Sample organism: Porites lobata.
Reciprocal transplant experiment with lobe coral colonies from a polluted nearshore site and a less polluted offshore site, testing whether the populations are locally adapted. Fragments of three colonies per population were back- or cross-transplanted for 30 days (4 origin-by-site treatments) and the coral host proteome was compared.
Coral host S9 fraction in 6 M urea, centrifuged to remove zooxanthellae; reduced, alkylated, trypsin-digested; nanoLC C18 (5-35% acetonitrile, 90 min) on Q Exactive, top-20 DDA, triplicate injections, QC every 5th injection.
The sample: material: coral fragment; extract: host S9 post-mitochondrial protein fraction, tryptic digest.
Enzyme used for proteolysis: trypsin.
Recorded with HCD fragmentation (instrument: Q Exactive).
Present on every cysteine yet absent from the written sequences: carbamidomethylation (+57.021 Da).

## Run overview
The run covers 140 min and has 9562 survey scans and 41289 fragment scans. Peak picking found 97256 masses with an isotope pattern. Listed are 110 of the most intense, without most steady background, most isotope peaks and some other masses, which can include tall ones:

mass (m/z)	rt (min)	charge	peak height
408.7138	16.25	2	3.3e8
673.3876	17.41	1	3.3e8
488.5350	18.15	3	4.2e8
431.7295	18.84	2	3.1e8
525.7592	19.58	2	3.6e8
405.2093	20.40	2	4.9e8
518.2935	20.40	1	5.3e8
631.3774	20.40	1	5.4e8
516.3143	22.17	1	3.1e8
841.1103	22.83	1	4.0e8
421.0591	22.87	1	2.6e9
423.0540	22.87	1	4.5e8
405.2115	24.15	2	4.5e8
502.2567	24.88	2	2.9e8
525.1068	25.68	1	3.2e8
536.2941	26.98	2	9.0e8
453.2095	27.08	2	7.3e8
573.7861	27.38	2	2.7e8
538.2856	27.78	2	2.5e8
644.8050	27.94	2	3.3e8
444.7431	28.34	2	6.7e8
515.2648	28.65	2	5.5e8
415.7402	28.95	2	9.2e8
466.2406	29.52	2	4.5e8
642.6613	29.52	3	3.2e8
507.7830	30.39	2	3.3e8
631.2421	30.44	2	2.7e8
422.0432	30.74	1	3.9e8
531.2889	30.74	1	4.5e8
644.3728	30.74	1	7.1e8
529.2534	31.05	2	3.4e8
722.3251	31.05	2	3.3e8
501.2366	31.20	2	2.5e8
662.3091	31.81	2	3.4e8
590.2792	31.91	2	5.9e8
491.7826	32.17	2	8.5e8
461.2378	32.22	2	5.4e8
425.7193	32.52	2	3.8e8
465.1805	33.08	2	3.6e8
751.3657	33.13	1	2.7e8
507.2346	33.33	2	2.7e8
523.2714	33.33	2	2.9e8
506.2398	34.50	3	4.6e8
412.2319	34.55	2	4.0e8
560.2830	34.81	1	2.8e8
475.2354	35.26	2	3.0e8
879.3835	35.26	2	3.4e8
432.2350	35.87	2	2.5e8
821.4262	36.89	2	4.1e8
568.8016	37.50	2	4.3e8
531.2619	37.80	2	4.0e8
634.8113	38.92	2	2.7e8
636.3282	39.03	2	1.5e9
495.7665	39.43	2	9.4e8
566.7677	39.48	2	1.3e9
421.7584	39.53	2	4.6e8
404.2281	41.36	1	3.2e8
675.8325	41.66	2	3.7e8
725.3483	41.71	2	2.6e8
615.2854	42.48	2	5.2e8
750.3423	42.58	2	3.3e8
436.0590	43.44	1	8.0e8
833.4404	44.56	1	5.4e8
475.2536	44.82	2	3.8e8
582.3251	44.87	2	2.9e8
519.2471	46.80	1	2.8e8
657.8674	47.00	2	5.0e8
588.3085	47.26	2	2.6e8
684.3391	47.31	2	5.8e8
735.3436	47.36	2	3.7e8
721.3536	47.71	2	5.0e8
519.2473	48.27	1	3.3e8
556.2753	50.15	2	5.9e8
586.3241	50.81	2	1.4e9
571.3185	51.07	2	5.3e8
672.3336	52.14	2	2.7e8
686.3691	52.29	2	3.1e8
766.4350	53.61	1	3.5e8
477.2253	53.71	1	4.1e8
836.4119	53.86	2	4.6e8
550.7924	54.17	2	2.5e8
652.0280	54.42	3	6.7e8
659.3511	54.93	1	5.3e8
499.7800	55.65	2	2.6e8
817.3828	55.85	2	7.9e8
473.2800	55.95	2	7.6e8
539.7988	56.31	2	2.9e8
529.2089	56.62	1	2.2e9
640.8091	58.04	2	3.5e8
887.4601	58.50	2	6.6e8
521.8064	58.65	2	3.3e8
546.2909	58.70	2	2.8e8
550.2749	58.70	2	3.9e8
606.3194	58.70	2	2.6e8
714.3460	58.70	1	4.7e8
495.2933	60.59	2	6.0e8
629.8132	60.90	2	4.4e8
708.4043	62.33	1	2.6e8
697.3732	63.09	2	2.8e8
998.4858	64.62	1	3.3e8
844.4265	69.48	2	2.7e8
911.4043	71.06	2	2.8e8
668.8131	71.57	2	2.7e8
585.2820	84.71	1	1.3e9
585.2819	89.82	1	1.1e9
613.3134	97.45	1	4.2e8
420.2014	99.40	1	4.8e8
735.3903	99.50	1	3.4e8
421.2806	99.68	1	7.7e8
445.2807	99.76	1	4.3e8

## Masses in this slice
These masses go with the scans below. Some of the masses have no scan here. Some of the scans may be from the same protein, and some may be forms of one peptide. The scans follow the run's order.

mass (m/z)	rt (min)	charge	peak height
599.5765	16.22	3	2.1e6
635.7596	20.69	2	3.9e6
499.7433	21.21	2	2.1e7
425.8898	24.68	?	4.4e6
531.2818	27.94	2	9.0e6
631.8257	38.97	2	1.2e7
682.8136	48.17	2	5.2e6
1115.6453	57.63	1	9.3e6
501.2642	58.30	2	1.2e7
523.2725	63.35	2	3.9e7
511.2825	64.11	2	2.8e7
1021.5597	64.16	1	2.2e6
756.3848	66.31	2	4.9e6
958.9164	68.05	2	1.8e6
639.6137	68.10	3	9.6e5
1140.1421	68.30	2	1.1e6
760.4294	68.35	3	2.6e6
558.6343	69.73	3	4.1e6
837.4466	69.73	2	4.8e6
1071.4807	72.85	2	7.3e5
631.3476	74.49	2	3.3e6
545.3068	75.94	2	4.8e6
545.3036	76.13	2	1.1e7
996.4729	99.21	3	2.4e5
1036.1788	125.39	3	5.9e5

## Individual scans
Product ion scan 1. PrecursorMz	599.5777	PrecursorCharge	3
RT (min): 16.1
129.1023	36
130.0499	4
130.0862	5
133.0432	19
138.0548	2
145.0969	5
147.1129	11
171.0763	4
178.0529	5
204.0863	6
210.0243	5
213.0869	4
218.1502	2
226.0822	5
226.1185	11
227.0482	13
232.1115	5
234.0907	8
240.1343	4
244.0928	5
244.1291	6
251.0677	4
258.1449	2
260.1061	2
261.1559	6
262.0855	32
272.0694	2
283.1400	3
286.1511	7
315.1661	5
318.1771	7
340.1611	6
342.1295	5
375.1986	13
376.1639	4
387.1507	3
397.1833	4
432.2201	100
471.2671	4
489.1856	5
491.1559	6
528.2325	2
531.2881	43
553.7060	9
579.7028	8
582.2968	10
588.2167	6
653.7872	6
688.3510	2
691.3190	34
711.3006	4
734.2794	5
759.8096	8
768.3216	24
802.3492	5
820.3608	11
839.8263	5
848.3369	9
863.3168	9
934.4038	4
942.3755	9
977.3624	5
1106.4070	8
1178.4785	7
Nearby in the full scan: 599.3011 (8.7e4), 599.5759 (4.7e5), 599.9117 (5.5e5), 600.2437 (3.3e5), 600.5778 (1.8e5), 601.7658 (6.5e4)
Matched peaks: y1 147.11 | y2 261.16 | y3 318.18 | y4 375.20 | y5 432.22 | y6 531.29 | y7 691.32 | y8 820.36 | y9 934.40 | y11 1178.48 | y12++ 653.79 | y13++ 711.30 | y14++ 768.32 | y15++ 848.34 | b2 262.09 | b4 491.16 | b6 734.28 | b7 863.32 | b8 977.36 | b8++ 489.19 | b9 1106.41 | b9++ 553.71 | y1-H2O 129.10 | y1-NH3 130.09 | y2-NH3 244.13 | y8-H2O 802.35 | y14-NH3++ 759.81 | y15-NH3++ 839.83 | a2 234.09 | internal EN-H2O 226.08 | internal CV-CO 232.11 | internal EN 244.09 | internal CV 260.11 | imm. C(cam) 133.04
Top hit: TCNDKDENECVGGGNK
Confidence: 99%
From: Uncharacterized protein (PLOB_00032460, A0ABN8NY22)

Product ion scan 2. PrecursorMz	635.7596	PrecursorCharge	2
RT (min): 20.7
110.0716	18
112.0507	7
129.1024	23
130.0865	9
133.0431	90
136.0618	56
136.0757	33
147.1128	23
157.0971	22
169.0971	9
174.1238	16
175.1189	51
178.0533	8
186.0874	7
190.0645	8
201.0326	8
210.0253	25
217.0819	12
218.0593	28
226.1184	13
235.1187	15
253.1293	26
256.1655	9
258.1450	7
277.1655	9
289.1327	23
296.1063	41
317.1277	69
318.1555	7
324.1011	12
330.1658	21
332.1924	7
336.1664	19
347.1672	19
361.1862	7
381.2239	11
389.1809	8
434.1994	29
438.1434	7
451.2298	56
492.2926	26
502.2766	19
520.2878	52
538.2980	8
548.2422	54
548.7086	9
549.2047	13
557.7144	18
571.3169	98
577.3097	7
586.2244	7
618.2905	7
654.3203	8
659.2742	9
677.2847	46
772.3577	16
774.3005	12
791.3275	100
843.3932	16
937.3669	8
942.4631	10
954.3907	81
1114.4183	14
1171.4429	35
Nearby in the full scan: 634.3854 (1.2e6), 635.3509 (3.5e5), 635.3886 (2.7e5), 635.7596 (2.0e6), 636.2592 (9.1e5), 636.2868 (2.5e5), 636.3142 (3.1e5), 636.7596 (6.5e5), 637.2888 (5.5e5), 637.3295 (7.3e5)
Matched peaks: y1 175.12 | y3 347.17 | y4 434.20 | y5 548.24 | y6 677.28 | y7 791.33 | y8 954.39 | y9 1114.42 | y9++ 557.71 | y10 1171.44 | y10++ 586.22 | b2 157.10 | b3 317.13 | y6-H2O 659.27 | y7-NH3 774.30 | y8-NH3 937.37 | y9-H2O++ 548.71 | y9-NH3++ 549.20 | a2 129.10 | a3 289.13 | internal GC-CO 190.06 | internal GC 218.06 | internal CY-CO 296.11 | internal CY 324.10 | internal CYN 438.14 | imm. C(cam) 133.04 | imm. Y 136.08
Top hit: VGCYNENSGDR
Confidence: 99%
From: Uncharacterized protein (PLOB_00032460, A0ABN8NY22)

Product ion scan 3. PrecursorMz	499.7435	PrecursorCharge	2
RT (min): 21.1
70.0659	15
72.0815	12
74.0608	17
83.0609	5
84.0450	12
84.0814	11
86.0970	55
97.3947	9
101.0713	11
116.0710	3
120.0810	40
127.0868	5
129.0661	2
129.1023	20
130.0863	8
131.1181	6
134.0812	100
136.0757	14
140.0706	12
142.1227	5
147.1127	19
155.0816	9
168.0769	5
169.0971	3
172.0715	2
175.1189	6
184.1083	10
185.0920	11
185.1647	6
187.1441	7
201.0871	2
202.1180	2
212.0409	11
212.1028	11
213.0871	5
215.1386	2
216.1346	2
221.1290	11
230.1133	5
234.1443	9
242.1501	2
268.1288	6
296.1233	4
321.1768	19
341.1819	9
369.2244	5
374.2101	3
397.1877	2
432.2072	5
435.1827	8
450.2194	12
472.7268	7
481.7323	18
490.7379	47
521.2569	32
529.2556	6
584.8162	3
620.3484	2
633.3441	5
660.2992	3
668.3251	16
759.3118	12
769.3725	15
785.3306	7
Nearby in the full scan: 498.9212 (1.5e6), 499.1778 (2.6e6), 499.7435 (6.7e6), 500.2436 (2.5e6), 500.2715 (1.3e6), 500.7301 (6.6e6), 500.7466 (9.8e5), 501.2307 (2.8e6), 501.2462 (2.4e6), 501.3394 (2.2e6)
Matched peaks: y1 147.11 | y2 234.14 | y3 321.18 | y4 450.22 | y5 521.26 | y6 668.33 | y7 769.37 | b2 230.11 | y1-H2O 129.10 | y1-NH3 130.09 | y2-H2O 216.13 | y4-H2O 432.21 | b2-H2O 212.10 | b2-NH3 213.09 | b6-H2O 660.30 | a1 101.07 | a2 202.12 | p-H2O++ 490.74 | imm. T 74.06 | imm. E-H2O 84.05 | imm. K-NH3 84.08 | imm. F 120.08
Top hit: QTTFAESSK
Confidence: 99%
From: MACPF domain-containing protein (PLOB_00043213, A0ABN8PJ68)

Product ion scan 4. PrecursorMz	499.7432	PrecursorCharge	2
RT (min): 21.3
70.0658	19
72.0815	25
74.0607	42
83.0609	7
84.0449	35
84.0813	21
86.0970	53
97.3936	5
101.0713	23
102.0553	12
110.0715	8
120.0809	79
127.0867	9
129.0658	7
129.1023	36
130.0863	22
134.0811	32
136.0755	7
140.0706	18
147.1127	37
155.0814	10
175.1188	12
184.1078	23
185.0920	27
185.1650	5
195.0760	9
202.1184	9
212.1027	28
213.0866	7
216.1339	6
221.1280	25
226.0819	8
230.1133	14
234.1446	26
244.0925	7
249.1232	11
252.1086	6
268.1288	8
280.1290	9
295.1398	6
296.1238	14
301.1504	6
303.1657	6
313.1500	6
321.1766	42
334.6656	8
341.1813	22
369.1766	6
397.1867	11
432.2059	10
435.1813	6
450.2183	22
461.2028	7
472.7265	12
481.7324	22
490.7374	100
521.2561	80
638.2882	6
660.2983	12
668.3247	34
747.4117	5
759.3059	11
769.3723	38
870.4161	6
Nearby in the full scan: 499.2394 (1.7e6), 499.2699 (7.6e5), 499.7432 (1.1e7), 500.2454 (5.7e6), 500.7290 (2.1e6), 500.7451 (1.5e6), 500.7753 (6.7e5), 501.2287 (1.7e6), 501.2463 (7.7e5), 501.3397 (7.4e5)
The same precursor as scan 3 and at about the same time. Recurring here: that scan's b2, y1, y2, y3, y4, y5, y6 and y7.
Matched peaks: y1 147.11 | y2 234.14 | y3 321.18 | y4 450.22 | y5 521.26 | y6 668.32 | y6++ 334.67 | y7 769.37 | y8 870.42 | b2 230.11 | y1-H2O 129.10 | y1-NH3 130.09 | y2-H2O 216.13 | y4-H2O 432.21 | b2-H2O 212.10 | b2-NH3 213.09 | b3-H2O 313.15 | b4-NH3 461.20 | b6-H2O 660.30 | a1 101.07 | a2 202.12 | a3 303.17 | p-H2O++ 490.74 | internal TF-CO 221.13 | internal TF 249.12 | imm. T 74.06 | imm. E-H2O 84.04 | imm. K-NH3 84.08 | imm. E 102.06 | imm. F 120.08
Top hit: QTTFAESSK
Confidence: 99%
From: MACPF domain-containing protein (PLOB_00043213, A0ABN8PJ68)

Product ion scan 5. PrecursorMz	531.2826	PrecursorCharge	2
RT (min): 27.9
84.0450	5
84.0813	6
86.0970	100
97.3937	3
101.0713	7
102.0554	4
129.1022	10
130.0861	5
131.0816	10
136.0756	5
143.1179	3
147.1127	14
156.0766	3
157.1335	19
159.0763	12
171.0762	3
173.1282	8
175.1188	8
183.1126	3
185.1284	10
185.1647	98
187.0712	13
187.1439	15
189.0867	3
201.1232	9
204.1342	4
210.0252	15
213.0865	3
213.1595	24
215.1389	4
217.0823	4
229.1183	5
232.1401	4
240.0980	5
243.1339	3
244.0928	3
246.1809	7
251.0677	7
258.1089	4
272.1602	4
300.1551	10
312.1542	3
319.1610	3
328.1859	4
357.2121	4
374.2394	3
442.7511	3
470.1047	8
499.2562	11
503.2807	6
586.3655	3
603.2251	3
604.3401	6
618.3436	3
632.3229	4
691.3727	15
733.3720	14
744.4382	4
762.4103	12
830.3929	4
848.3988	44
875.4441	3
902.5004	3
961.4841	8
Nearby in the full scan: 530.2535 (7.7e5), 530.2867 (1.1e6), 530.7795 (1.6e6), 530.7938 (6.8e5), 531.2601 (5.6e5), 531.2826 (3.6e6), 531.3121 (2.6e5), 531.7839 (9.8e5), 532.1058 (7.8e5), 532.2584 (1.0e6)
Matched peaks: y1 147.11 | y2 246.18 | y3 374.24 | y4 503.28 | y5 632.32 | y6 733.37 | y7 848.40 | y8 961.48 | b2 213.16 | b3 328.19 | y1-H2O 129.10 | y1-NH3 130.09 | y3-NH3 357.21 | y7-H2O 830.39 | a2 185.16 | internal DT-CO 189.09 | internal LD-CO 201.12 | internal DT 217.08 | internal LD 229.12 | internal EQ-H2O 240.10 | internal EQ 258.11 | imm. E-H2O 84.05 | imm. K-NH3 84.08 | imm. L/I 86.10 | imm. Q 101.07 | imm. E 102.06
Top hit: VLDTEEQVK with an M+1 precursor
Confidence: 99%
From: Uncharacterized protein (PLOB_00018698, A0ABN8NJC1)

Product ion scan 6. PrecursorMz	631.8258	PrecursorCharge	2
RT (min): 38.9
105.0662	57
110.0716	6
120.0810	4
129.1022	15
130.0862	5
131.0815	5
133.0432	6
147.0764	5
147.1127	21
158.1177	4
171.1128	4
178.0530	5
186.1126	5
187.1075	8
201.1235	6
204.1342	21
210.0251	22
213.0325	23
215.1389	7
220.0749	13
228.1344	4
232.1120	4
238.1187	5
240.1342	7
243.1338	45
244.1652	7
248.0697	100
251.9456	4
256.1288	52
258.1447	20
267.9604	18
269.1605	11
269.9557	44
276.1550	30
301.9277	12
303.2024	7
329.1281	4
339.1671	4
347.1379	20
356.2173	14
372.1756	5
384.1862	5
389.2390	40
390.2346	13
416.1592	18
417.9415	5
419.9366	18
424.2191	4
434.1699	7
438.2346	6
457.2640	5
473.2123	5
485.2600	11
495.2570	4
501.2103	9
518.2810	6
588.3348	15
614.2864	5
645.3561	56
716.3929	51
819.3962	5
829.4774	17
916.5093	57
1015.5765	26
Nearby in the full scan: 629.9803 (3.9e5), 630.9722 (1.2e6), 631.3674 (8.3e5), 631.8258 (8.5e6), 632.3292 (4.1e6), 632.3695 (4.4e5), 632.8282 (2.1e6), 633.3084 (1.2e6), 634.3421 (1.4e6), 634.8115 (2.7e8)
Matched peaks: y1 147.11 | y2 204.13 | y3 303.20 | y4 390.23 | y6 588.33 | y7 645.36 | y8 716.39 | y9 829.48 | y10 916.51 | y11 1015.58 | b2 248.07 | b3 347.14 | b4 434.17 | y1-H2O 129.10 | y1-NH3 130.09 | y2-NH3 187.11 | b3-H2O 329.13 | b4-H2O 416.16 | a2 220.07 | internal SL 201.12 | internal GPT-H2O 238.12 | internal GPT 256.13 | imm. C(cam) 133.04
Top hit: SCVSLAGPTSVGK
Confidence: 99%
From: MACPF domain-containing protein (PLOB_00043213, A0ABN8PJ68)

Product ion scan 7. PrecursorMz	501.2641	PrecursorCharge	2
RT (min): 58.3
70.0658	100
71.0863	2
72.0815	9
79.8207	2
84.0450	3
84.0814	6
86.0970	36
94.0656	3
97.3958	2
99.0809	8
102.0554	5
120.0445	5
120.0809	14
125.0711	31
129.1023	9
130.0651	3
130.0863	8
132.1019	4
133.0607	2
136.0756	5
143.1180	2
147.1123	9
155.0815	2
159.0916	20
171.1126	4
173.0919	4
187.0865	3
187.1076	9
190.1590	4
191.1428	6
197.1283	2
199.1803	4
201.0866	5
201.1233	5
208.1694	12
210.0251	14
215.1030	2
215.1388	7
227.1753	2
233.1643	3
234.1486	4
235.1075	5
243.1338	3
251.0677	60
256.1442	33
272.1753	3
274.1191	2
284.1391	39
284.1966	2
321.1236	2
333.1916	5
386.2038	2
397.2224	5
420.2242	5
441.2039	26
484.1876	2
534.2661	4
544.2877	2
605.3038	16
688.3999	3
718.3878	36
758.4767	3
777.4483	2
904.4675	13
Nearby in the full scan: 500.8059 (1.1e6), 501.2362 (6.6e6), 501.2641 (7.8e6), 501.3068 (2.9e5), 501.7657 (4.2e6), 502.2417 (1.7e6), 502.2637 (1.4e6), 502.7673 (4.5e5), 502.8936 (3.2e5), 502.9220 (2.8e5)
Matched peaks: y1 147.11 | y2 333.19 | y3 420.22 | y4 534.27 | y5 605.30 | y6 718.39 | y7 904.47 | b2 284.14 | b3 397.22 | y1-H2O 129.10 | y1-NH3 130.09 | a2 256.14 | internal SW 274.12 | internal LANS 386.20 | imm. P 70.07 | imm. K-NH3 84.08 | imm. L/I 86.10 | imm. W 159.09
Top hit: PWLANSWK
Confidence: 99%
From: MACPF domain-containing protein (PLOB_00043213, A0ABN8PJ68)

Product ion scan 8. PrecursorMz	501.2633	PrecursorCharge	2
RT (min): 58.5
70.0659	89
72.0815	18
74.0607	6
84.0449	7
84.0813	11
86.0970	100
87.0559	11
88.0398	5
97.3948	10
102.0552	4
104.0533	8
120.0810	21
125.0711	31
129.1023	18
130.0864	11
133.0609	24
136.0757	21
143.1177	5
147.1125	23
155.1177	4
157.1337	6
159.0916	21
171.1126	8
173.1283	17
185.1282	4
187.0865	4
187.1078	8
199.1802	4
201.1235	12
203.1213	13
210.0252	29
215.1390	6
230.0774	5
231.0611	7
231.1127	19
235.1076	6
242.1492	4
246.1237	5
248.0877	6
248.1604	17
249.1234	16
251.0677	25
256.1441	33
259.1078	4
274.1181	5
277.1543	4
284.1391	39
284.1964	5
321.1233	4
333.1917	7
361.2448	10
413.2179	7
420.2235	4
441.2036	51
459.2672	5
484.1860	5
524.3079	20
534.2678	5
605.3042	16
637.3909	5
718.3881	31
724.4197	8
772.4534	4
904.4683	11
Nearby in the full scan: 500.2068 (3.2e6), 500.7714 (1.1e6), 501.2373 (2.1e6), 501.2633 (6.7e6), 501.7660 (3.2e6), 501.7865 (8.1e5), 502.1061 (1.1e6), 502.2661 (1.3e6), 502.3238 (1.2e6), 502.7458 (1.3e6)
Same precursor as scan 7 and at about the same time. Recurring here: that scan's b2, y1, y2, y3, y4, y5, y6 and y7.
Matched peaks: y1 147.11 | y2 333.19 | y3 420.22 | y4 534.27 | y5 605.30 | y6 718.39 | y7 904.47 | b2 284.14 | y1-H2O 129.10 | y1-NH3 130.09 | a2 256.14 | internal LA-CO 157.13 | internal LA 185.13 | internal SW-CO 246.12 | internal SW 274.12 | imm. P 70.07 | imm. K-NH3 84.08 | imm. L/I 86.10 | imm. N 87.06 | imm. W 159.09
Top hit: PWLANSWK
Confidence: 99%
From: MACPF domain-containing protein (PLOB_00043213, A0ABN8PJ68)

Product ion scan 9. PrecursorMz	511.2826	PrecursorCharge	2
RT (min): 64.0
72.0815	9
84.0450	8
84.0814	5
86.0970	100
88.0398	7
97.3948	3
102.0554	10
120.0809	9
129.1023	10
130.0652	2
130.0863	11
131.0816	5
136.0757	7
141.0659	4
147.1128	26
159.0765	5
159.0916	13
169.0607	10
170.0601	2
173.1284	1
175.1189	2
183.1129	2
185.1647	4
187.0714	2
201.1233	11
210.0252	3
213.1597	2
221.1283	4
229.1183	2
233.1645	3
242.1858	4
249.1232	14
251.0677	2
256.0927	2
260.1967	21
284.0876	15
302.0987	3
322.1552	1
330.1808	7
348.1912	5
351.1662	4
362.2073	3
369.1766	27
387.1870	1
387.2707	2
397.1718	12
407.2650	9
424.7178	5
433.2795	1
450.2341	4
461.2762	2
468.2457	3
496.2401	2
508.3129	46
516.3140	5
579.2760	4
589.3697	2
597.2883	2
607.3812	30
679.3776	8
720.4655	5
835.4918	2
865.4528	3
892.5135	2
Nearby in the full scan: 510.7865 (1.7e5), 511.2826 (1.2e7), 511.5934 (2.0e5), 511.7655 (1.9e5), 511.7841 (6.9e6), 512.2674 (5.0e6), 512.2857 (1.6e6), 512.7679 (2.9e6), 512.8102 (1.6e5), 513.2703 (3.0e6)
Matched peaks: y1 147.11 | y2 260.20 | y3 407.27 | y4 508.31 | y5 607.38 | y6 720.47 | y7 835.49 | y8 892.51 | b2 187.07 | b3 302.10 | y1-H2O 129.10 | y1-NH3 130.09 | y2-H2O 242.19 | y5-H2O 589.37 | b2-H2O 169.06 | b3-H2O 284.09 | b4-H2O 397.17 | b5-H2O 496.24 | b6-H2O 597.29 | a1 102.06 | a2 159.08 | internal VT-CO 173.13 | internal VT-H2O 183.11 | internal LV-CO 185.16 | internal VT 201.12 | internal LV 213.16 | internal TF-CO 221.13 | internal DL 229.12 | internal TF 249.12 | internal VTF-H2O 330.18 | internal VTF 348.19 | internal TFL 362.21 | internal LVTF 461.28 | imm. V 72.08 | imm. E-H2O 84.05 | imm. K-NH3 84.08 | imm. L/I 86.10 | imm. D 88.04 | imm. F 120.08
Top hit: EGDLVTFLK
Confidence: 99%
From: Uncharacterized protein (PLOB_00034785, A0ABN8P1V8)

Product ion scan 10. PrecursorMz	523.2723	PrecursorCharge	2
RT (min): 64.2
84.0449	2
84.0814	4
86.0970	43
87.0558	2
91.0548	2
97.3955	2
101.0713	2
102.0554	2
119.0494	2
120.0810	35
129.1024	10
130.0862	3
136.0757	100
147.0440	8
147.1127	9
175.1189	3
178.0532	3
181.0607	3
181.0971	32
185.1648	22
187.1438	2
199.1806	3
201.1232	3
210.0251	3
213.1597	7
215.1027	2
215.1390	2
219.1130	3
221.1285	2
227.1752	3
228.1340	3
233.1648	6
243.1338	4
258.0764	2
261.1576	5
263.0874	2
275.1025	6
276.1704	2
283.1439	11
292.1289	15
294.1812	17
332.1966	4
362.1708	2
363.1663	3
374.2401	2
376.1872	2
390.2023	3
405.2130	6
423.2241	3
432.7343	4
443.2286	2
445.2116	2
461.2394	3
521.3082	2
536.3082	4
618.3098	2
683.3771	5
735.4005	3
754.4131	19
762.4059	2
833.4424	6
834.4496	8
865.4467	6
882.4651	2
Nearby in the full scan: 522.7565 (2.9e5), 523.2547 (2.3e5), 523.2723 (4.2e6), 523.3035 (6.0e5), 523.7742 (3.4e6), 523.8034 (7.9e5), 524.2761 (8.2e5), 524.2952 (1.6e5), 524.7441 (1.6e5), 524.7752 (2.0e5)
Matched peaks: y1 147.11 | y2 261.16 | y3 374.24 | y4 521.31 | y6 735.40 | y1-H2O 129.10 | y1-NH3 130.09 | a2 283.14 | internal DV 215.10 | internal LN 228.13 | internal DVF 362.17 | imm. K-NH3 84.08 | imm. L/I 86.10 | imm. N 87.06 | imm. F 120.08 | imm. Y 136.08
Top hit: FYDVFLNK
Confidence: 75%
From: a variant or close relative of MACPF domain-containing protein (PLOB_00043213, A0ABN8PJ68), if the peptide is right

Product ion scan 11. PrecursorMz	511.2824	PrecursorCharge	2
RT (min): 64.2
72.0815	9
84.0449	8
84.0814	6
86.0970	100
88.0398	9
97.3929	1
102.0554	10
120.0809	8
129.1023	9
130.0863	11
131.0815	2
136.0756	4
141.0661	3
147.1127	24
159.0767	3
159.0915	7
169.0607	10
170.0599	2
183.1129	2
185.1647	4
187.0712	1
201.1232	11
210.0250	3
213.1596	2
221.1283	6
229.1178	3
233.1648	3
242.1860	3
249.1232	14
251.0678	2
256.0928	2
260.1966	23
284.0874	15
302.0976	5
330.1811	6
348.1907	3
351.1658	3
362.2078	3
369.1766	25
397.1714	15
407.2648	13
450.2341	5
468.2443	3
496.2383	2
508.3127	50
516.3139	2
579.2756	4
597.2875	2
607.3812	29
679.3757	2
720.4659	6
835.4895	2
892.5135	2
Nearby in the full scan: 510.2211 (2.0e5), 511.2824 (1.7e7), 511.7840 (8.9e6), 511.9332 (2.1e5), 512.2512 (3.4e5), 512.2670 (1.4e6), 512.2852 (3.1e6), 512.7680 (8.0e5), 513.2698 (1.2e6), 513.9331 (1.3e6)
The same precursor as scan 9 and at about the same time. Recurring here: that scan's y1, y2, y3, y4, y5, y6, y7 and y8.
Matched peaks: y1 147.11 | y2 260.20 | y3 407.26 | y4 508.31 | y5 607.38 | y6 720.47 | y7 835.49 | y8 892.51 | b2 187.07 | b3 302.10 | y1-H2O 129.10 | y1-NH3 130.09 | y2-H2O 242.19 | b2-H2O 169.06 | b3-H2O 284.09 | b4-H2O 397.17 | b5-H2O 496.24 | b6-H2O 597.29 | a1 102.06 | a2 159.08 | internal VT-H2O 183.11 | internal LV-CO 185.16 | internal VT 201.12 | internal LV 213.16 | internal TF-CO 221.13 | internal DL 229.12 | internal TF 249.12 | internal VTF-H2O 330.18 | internal VTF 348.19 | internal TFL 362.21 | imm. V 72.08 | imm. E-H2O 84.04 | imm. K-NH3 84.08 | imm. L/I 86.10 | imm. D 88.04 | imm. F 120.08
Top hit: EGDLVTFLK
Confidence: 99%
From: Uncharacterized protein (PLOB_00034785, A0ABN8P1V8)

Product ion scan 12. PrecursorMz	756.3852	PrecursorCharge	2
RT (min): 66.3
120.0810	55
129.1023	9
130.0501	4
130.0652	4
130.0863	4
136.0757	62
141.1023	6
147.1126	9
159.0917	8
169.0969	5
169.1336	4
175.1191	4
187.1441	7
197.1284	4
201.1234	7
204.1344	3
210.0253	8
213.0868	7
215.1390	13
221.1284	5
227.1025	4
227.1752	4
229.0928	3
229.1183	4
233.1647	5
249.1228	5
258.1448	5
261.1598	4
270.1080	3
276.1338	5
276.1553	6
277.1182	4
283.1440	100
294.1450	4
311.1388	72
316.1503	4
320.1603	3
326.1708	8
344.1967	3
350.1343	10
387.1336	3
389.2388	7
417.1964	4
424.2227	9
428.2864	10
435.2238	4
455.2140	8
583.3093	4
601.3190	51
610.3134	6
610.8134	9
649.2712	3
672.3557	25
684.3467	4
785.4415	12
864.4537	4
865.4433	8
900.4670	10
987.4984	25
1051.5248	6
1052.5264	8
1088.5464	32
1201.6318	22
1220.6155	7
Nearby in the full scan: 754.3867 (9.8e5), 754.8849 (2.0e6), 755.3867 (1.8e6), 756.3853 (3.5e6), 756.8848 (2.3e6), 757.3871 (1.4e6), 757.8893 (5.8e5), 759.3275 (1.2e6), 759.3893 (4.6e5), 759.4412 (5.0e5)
Matched peaks: y1 147.11 | y2 276.16 | y3 389.24 | y5 601.32 | y6 672.36 | y7 785.44 | y8 900.47 | y9 987.50 | y10 1088.55 | y11 1201.63 | b2 311.14 | b3 424.22 | y1-H2O 129.10 | y1-NH3 130.09 | y2-H2O 258.14 | y5-H2O 583.31 | a2 283.14 | internal AP-CO 141.10 | internal AP 169.10 | internal LT-CO 187.14 | internal LT-H2O 197.13 | internal DI-CO 201.12 | internal PD 213.09 | internal LT 215.14 | internal DI 229.12 | internal FL-CO 233.16 | internal FL 261.16 | internal SDI 316.15 | internal PDI 326.17 | internal LTSD 417.20 | internal PDIE 455.21 | imm. F 120.08 | imm. Y 136.08
Top hit: YFLTSDIAPDIEK
Confidence: 99%
From: Glutathione peroxidase (PLOB_00037095, A0ABN8P6B3)

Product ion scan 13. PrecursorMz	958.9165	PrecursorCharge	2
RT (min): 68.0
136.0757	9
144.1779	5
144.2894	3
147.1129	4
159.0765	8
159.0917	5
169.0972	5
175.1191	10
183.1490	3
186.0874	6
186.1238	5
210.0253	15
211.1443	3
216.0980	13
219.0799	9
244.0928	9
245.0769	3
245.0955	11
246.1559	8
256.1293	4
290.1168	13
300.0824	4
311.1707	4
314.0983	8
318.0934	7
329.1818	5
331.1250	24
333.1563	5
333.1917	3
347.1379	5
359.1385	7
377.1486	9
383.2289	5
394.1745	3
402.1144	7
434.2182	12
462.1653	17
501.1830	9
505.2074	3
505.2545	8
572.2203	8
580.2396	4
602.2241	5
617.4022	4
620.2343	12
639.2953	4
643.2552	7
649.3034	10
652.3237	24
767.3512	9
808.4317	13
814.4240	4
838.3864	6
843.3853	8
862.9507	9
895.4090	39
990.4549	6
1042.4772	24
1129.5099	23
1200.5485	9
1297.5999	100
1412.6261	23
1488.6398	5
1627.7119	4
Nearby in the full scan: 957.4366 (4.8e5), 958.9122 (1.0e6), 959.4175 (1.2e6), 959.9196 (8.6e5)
Matched peaks: y1 175.12 | y2 246.16 | y4 434.22 | y5 505.25 | y6 652.32 | y7 767.35 | y8 838.39 | y9 895.41 | y10 1042.48 | y11 1129.51 | y12 1200.55 | y13 1297.60 | y13++ 649.30 | y14 1412.63 | y16 1627.71 | b2 159.08 | b3 290.12 | b4 377.15 | b5 505.21 | b6 620.23 | b4-H2O 359.14 | b6-H2O 602.22 | internal PA 169.10 | internal SQ 216.10 | internal MS 219.08 | internal QD 244.09 | internal PAS 256.13 | internal SQD 331.13 | internal MSQ 347.14 | internal MSQD 462.17
Top hit: SAMSQDPASFGADFAGMAR
Confidence: 99%
From: P-type domain-containing protein (PLOB_00043233, A0ABN8PGW4)

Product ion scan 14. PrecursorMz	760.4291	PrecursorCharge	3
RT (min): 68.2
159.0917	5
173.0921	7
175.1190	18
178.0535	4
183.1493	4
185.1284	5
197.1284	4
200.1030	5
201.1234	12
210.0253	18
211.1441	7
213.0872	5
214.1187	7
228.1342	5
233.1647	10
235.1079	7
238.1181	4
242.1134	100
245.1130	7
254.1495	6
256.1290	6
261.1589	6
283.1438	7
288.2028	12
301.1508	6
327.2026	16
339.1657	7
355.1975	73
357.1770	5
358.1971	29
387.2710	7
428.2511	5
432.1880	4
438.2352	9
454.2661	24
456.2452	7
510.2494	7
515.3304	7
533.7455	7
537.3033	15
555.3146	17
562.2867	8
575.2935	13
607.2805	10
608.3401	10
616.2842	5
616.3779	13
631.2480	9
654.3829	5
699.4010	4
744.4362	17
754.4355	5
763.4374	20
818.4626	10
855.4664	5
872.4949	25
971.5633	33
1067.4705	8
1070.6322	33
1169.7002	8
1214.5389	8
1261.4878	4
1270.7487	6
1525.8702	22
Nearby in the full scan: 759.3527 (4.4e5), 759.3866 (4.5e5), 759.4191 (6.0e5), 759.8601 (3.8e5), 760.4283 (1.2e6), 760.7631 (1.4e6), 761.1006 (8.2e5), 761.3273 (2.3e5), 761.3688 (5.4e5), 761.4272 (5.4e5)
Matched peaks: y1 175.12 | y2 288.20 | y3 387.27 | y4 515.33 | y5 616.38 | y6 744.44 | y7 872.49 | y8 971.56 | y9 1070.63 | y10 1169.70 | y11 1270.75 | y14 1525.87 | y14++ 763.44 | b2 242.11 | b3 355.20 | b4 454.27 | b5 555.31 | y7-NH3 855.47 | y15-H2O++ 818.46 | b5-H2O 537.30 | b6-H2O 608.34 | a2 214.12 | a3 327.20 | internal TA 173.09 | internal AQ 200.10 | internal VT 201.12 | internal VQ 228.13 | internal PGT-H2O 238.12 | internal PGT 256.13 | internal TAQ 301.15 | internal PGTT 357.18 | internal PGTTV 456.25
Top hit: [+42.0106]-AQIVTAQPGTTVVVQQTQVLR
Confidence: 99%
From: Cornifelin (PLOB_00035823, A0ABN8MVZ5)

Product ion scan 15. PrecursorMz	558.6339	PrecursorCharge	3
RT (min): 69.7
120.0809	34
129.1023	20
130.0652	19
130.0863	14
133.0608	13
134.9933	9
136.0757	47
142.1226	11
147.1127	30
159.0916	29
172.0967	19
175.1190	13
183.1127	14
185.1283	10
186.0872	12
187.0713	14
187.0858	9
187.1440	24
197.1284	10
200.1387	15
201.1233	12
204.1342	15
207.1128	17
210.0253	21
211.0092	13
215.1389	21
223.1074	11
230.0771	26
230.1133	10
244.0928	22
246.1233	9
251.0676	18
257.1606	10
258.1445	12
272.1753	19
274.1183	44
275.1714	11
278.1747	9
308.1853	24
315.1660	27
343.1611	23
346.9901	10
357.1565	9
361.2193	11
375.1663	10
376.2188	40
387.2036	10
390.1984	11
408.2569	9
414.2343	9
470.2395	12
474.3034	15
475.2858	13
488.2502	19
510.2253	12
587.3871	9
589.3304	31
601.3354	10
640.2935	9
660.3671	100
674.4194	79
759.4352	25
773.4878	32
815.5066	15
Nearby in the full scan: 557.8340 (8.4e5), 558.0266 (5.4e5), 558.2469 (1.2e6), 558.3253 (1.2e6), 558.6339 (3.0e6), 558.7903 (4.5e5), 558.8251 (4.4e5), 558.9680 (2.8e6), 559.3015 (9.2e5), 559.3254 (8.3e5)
Matched peaks: y1 147.11 | y2 275.17 | y3 376.22 | y4 475.29 | y5 589.33 | y6 660.37 | y7 759.44 | b2 215.14 | b4 488.25 | b5 601.34 | y1-H2O 129.10 | y1-NH3 130.09 | y2-H2O 257.16 | y2-NH3 258.14 | b2-H2O 197.13 | b4-H2O 470.24 | a2 187.14 | internal NVT 315.17 | internal DQV 343.16 | internal TSW-H2O 357.16 | internal TSW 375.17 | internal SWL 387.20 | imm. W 159.09
Top hit: ITSWLADQVANVTQK
Confidence: 99%
From: Uncharacterized protein (PLOB_00034785, A0ABN8P1V8)

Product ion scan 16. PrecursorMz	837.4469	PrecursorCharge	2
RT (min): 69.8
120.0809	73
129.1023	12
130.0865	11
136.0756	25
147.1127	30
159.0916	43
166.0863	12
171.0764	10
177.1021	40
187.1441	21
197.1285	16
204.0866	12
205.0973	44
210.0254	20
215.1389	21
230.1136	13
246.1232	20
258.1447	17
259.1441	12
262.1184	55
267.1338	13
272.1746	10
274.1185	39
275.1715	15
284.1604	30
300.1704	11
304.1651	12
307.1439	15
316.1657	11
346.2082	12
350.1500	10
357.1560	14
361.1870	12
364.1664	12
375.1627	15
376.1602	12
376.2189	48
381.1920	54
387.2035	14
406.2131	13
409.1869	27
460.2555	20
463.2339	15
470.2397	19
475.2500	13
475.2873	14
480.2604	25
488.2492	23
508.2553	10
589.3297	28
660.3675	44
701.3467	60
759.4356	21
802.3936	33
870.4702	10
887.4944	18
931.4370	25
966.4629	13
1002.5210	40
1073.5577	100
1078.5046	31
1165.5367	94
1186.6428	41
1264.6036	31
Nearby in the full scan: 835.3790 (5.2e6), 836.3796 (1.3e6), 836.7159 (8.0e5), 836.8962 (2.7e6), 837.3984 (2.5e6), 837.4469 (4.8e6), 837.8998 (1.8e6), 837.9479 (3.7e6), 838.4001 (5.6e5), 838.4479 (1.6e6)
Same neutral mass as scan 15, in a different charge state and at about the same time. Recurring here: scan 15's b4, y1, y2, y3, y4, y5, y6 and y7.
Matched peaks: y1 147.11 | y2 275.17 | y3 376.22 | y4 475.29 | y5 589.33 | y6 660.37 | y7 759.44 | y8 887.49 | y9 1002.52 | y10 1073.56 | y11 1186.64 | b2 215.14 | b4 488.25 | y1-H2O 129.10 | y1-NH3 130.09 | y2-NH3 258.14 | y8-NH3 870.47 | b2-H2O 197.13 | b3-H2O 284.16 | b4-H2O 470.24 | a2 187.14 | a4 460.26 | internal SWL 387.20 | imm. W 159.09
Top hit: ITSWLADQVANVTQK
Confidence: 99%
From: Uncharacterized protein (PLOB_00034785, A0ABN8P1V8)

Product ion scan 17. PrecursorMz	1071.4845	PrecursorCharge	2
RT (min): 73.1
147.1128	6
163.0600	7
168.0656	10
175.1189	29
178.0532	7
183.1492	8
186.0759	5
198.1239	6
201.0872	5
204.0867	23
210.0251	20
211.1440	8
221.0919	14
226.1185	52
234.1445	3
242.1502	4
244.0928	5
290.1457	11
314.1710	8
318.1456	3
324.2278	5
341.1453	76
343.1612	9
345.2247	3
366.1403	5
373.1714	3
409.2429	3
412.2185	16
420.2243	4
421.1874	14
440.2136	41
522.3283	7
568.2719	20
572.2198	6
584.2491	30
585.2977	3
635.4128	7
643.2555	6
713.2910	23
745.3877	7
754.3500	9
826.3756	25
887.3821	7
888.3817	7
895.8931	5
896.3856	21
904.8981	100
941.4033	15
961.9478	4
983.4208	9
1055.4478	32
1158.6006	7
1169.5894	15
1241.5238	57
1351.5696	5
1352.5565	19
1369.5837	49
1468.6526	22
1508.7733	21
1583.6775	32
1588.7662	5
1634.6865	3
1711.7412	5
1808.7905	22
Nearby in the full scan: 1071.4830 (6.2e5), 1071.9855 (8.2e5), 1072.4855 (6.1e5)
Matched peaks: y1 175.12 | y2 290.15 | y3 421.19 | y4 584.25 | y5 713.29 | y6 826.38 | y7 941.40 | y8 1055.45 | y9 1241.52 | y10 1369.58 | y11 1468.65 | y12 1583.68 | y13 1711.74 | y14 1808.79 | y14++ 904.90 | b2 221.09 | y10-H2O 1351.57 | y10-NH3 1352.56 | y14-H2O++ 895.89 | y14-NH3++ 896.39 | internal IP-CO 183.15 | internal PQ-CO 198.12 | internal IP 211.14 | internal PQ 226.12 | internal QD 244.09 | internal PQD 341.15 | internal QDV 343.16 | internal PQDV 440.21 | internal PQDVQ 568.27 | internal PQDVQW 754.35
Top hit: YGIPQDVQWNDIEYMDR
Confidence: 99%
From: P-type domain-containing protein (PLOB_00043233, A0ABN8PGW4)

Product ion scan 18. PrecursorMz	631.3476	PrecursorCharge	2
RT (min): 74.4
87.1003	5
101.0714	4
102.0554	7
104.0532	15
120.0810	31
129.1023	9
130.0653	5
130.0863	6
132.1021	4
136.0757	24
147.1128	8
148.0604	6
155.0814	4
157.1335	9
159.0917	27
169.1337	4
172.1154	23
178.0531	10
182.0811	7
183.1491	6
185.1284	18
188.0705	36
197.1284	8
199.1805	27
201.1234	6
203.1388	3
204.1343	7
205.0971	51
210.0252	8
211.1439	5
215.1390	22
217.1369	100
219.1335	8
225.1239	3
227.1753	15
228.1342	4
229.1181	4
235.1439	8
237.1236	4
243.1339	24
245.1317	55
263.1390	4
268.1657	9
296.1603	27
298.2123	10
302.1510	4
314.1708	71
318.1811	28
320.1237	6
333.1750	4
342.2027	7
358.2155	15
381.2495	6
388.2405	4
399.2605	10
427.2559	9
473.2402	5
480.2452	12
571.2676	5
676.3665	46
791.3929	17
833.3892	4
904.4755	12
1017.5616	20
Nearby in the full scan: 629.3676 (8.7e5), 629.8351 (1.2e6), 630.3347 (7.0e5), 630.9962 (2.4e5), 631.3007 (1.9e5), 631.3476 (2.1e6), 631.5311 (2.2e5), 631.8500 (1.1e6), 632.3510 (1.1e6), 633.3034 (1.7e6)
Matched peaks: y1 147.11 | y2 204.13 | y3 333.18 | y4 480.25 | y6 676.37 | y7 791.39 | y8 904.48 | y9 1017.56 | b2 245.13 | b3 358.22 | y1-H2O 129.10 | y1-NH3 130.09 | a2 217.14 | internal LLD 342.20 | internal PVFE 473.24 | imm. E 102.06 | imm. M 104.05 | imm. F 120.08
Top hit: MILLDPVFEGK
Confidence: 99%
From: Uncharacterized protein (PLOB_00018698, A0ABN8NJC1)

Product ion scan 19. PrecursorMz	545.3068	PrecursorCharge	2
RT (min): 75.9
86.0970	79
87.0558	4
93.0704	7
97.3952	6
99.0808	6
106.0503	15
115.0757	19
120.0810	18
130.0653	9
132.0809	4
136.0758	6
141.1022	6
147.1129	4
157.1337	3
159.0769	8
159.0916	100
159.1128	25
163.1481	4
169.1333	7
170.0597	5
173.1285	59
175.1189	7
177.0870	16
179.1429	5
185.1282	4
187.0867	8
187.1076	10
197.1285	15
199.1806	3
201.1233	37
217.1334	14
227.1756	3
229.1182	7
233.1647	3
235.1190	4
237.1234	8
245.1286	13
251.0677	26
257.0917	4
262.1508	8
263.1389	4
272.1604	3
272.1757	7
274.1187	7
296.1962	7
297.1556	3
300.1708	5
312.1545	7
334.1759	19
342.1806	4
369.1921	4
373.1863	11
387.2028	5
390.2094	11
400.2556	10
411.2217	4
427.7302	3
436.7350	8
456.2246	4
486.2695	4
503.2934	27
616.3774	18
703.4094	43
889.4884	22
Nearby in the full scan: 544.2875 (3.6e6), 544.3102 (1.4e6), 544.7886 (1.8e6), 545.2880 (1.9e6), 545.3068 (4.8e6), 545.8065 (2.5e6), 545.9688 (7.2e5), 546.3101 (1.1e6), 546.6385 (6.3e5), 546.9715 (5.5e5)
Matched peaks: y1 175.12 | y2 262.15 | y3 390.21 | y4 503.29 | y5 616.38 | y6 703.41 | y7 889.49 | b2 201.12 | b3 387.20 | y3-NH3 373.19 | y4-NH3 486.27 | y7-NH3++ 436.74 | b3-H2O 369.19 | b4-H2O 456.22 | a2 173.13 | internal IL-CO 199.18 | internal IL 227.18 | internal LW-CO 272.18 | internal WS 274.12 | internal LW 300.17 | imm. L/I 86.10 | imm. W 159.09
Top hit: SLWSILQSR
Confidence: 99%
From: MACPF domain-containing protein (PLOB_00043213, A0ABN8PJ68)

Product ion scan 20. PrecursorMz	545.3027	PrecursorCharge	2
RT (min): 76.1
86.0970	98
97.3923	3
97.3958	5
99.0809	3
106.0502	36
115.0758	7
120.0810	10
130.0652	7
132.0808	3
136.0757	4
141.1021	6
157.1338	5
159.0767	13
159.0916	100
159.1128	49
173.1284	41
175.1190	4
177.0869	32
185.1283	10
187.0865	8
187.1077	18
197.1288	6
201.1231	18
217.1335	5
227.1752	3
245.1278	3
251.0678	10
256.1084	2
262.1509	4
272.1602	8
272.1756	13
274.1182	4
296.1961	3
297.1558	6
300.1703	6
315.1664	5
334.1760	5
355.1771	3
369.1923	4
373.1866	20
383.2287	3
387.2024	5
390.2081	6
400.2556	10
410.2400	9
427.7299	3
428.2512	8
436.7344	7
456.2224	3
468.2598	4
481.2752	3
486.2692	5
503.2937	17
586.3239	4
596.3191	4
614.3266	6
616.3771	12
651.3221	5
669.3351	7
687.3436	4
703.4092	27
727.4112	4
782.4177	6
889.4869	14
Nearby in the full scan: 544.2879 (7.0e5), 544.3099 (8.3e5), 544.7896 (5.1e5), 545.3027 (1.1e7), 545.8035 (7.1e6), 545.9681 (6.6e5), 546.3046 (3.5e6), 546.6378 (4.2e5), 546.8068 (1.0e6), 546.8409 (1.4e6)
The same precursor as scan 19 and at about the same time. Shared peaks include that scan's b3, y1, y2, y3, y4, y5, y6 and y7.
Matched peaks: y1 175.12 | y2 262.15 | y3 390.21 | y4 503.29 | y5 616.38 | y6 703.41 | y7 889.49 | b2 201.12 | b3 387.20 | y3-NH3 373.19 | y4-NH3 486.27 | y7-NH3++ 436.73 | b3-H2O 369.19 | b4-H2O 456.22 | a2 173.13 | internal IL 227.18 | internal WS-H2O 256.11 | internal LW-CO 272.18 | internal WS 274.12 | internal LW 300.17 | imm. L/I 86.10 | imm. W 159.09
Top hit: SLWSILQSR
Confidence: 90%
From: MACPF domain-containing protein (PLOB_00043213, A0ABN8PJ68)

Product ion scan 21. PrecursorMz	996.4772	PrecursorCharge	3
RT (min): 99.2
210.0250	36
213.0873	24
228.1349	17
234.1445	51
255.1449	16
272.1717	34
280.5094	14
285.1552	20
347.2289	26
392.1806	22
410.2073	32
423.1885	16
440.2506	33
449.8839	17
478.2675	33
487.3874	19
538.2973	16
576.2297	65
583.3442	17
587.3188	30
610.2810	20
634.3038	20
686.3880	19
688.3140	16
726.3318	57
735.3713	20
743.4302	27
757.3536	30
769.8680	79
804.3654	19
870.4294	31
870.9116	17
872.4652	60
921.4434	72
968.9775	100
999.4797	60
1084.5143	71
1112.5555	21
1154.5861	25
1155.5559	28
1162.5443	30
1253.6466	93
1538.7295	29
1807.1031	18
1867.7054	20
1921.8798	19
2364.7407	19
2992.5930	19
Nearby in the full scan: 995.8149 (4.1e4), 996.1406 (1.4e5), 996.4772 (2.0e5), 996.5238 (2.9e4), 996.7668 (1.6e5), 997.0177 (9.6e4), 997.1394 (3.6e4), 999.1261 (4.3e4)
Matched peaks: y2 234.14 | y3 347.23 | y4 478.27 | y6 735.37 | y7 921.44 | y8 1084.51 | y9 1155.56 | y13 1538.73 | y13++ 769.87 | b8 872.47 | internal PGLTA 440.25 | internal PDFTD 576.23 | internal PGLTAF 587.32
Top hit: VWPGLTAFPDFTDPGTQAYWEQMLSK with an M+2 precursor
Confidence: 90%
From: P-type domain-containing protein (PLOB_00043233, A0ABN8PGW4)

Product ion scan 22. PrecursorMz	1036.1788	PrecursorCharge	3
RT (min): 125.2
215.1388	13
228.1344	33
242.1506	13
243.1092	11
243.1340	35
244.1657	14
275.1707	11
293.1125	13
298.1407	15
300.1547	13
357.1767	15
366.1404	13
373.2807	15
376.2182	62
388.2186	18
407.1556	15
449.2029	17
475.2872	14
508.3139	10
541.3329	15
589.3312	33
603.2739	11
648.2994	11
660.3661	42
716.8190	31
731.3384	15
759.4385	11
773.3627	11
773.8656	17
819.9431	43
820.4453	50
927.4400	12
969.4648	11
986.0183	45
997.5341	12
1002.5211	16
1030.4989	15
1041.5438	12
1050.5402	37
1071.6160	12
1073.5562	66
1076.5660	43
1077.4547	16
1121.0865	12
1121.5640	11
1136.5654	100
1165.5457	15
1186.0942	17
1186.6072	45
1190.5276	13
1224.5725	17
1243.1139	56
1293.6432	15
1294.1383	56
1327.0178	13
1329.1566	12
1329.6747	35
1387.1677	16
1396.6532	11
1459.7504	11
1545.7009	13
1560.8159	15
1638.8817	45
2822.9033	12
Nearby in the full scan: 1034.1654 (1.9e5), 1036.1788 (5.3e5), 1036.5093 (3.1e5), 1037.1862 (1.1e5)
Matched peaks: y2 275.17 | y3 376.22 | y4 475.29 | y5 589.33 | y6 660.37 | y7 759.44 | y9 1002.52 | y10 1073.56 | y13 1459.75 | y14 1560.82 | b7 648.30 | b11 1077.45 | b12 1190.53 | b15 1545.70 | internal ADI 300.15 | internal DIQ 357.18
Top hit: FGTAEAAENADIQNITSWLADQVANVTQK with an M+1 precursor
Confidence: 90%
From: Uncharacterized protein (PLOB_00034785, A0ABN8P1V8)

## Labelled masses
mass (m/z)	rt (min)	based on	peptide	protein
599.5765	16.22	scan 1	TCNDKDENECVGGGNK	Uncharacterized protein (A0ABN8NY22)
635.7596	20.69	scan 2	VGCYNENSGDR	Uncharacterized protein (A0ABN8NY22)
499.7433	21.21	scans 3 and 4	QTTFAESSK	MACPF domain-containing protein (A0ABN8PJ68)
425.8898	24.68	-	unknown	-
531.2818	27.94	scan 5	VLDTEEQVK with an M+1 precursor	Uncharacterized protein (A0ABN8NJC1)
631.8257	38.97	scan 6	SCVSLAGPTSVGK	MACPF domain-containing protein (A0ABN8PJ68)
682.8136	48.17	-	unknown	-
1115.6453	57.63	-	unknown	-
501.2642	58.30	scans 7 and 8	PWLANSWK	MACPF domain-containing protein (A0ABN8PJ68)
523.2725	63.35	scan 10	FYDVFLNK (uncertain)	a variant or close relative of MACPF domain-containing protein (A0ABN8PJ68), if the peptide is right
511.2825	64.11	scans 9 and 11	EGDLVTFLK	Uncharacterized protein (A0ABN8P1V8)
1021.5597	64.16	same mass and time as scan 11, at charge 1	EGDLVTFLK	Uncharacterized protein (A0ABN8P1V8)
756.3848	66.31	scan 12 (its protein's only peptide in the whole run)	YFLTSDIAPDIEK	Glutathione peroxidase (A0ABN8P6B3) (rests on one peptide)
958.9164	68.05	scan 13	SAMSQDPASFGADFAGMAR	P-type domain-containing protein (A0ABN8PGW4)
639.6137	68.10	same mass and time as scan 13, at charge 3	SAMSQDPASFGADFAGMAR	P-type domain-containing protein (A0ABN8PGW4)
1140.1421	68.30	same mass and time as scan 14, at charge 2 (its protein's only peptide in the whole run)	[+42.0106]-AQIVTAQPGTTVVVQQTQVLR	Cornifelin (A0ABN8MVZ5) (rests on one peptide)
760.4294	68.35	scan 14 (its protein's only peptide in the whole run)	[+42.0106]-AQIVTAQPGTTVVVQQTQVLR	Cornifelin (A0ABN8MVZ5) (rests on one peptide)
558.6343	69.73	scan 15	ITSWLADQVANVTQK	Uncharacterized protein (A0ABN8P1V8)
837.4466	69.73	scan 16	ITSWLADQVANVTQK	Uncharacterized protein (A0ABN8P1V8)
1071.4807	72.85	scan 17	YGIPQDVQWNDIEYMDR	P-type domain-containing protein (A0ABN8PGW4)
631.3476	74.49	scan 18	MILLDPVFEGK	Uncharacterized protein (A0ABN8NJC1)
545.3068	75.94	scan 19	SLWSILQSR	MACPF domain-containing protein (A0ABN8PJ68)
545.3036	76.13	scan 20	SLWSILQSR	MACPF domain-containing protein (A0ABN8PJ68)
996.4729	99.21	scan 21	VWPGLTAFPDFTDPGTQAYWEQMLSK with an M+2 precursor	P-type domain-containing protein (A0ABN8PGW4)
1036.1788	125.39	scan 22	FGTAEAAENADIQNITSWLADQVANVTQK with an M+1 precursor	Uncharacterized protein (A0ABN8P1V8)

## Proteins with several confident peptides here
- Scans 1 and 2: 2 peptides of Uncharacterized protein (PLOB_00032460, A0ABN8NY22). These scans cover residues 16-26 and 126-141 of its 326 residues.
- Scans 3, 4, 6, 7, 8, 19 and 20: 4 peptides of MACPF domain-containing protein (PLOB_00043213, A0ABN8PJ68). These scans cover residues 140-147, 172-180, 191-203 and 271-279 of its 1056 residues. Scan 10 may belong here too.
- Scans 5 and 18: 2 peptides of Uncharacterized protein (PLOB_00018698, A0ABN8NJC1). These scans cover residues 457-467 and 662-670 of its 805 residues.
- Scans 9, 11, 15, 16 and 22: 3 peptides of Uncharacterized protein (PLOB_00034785, A0ABN8P1V8). These scans cover residues 1149-1157 and 2215-2243 of its 3646 residues.
- Scans 13, 17 and 21: 3 peptides of P-type domain-containing protein (PLOB_00043233, A0ABN8PGW4). These scans cover residues 345-361, 432-457 and 631-649 of its 775 residues.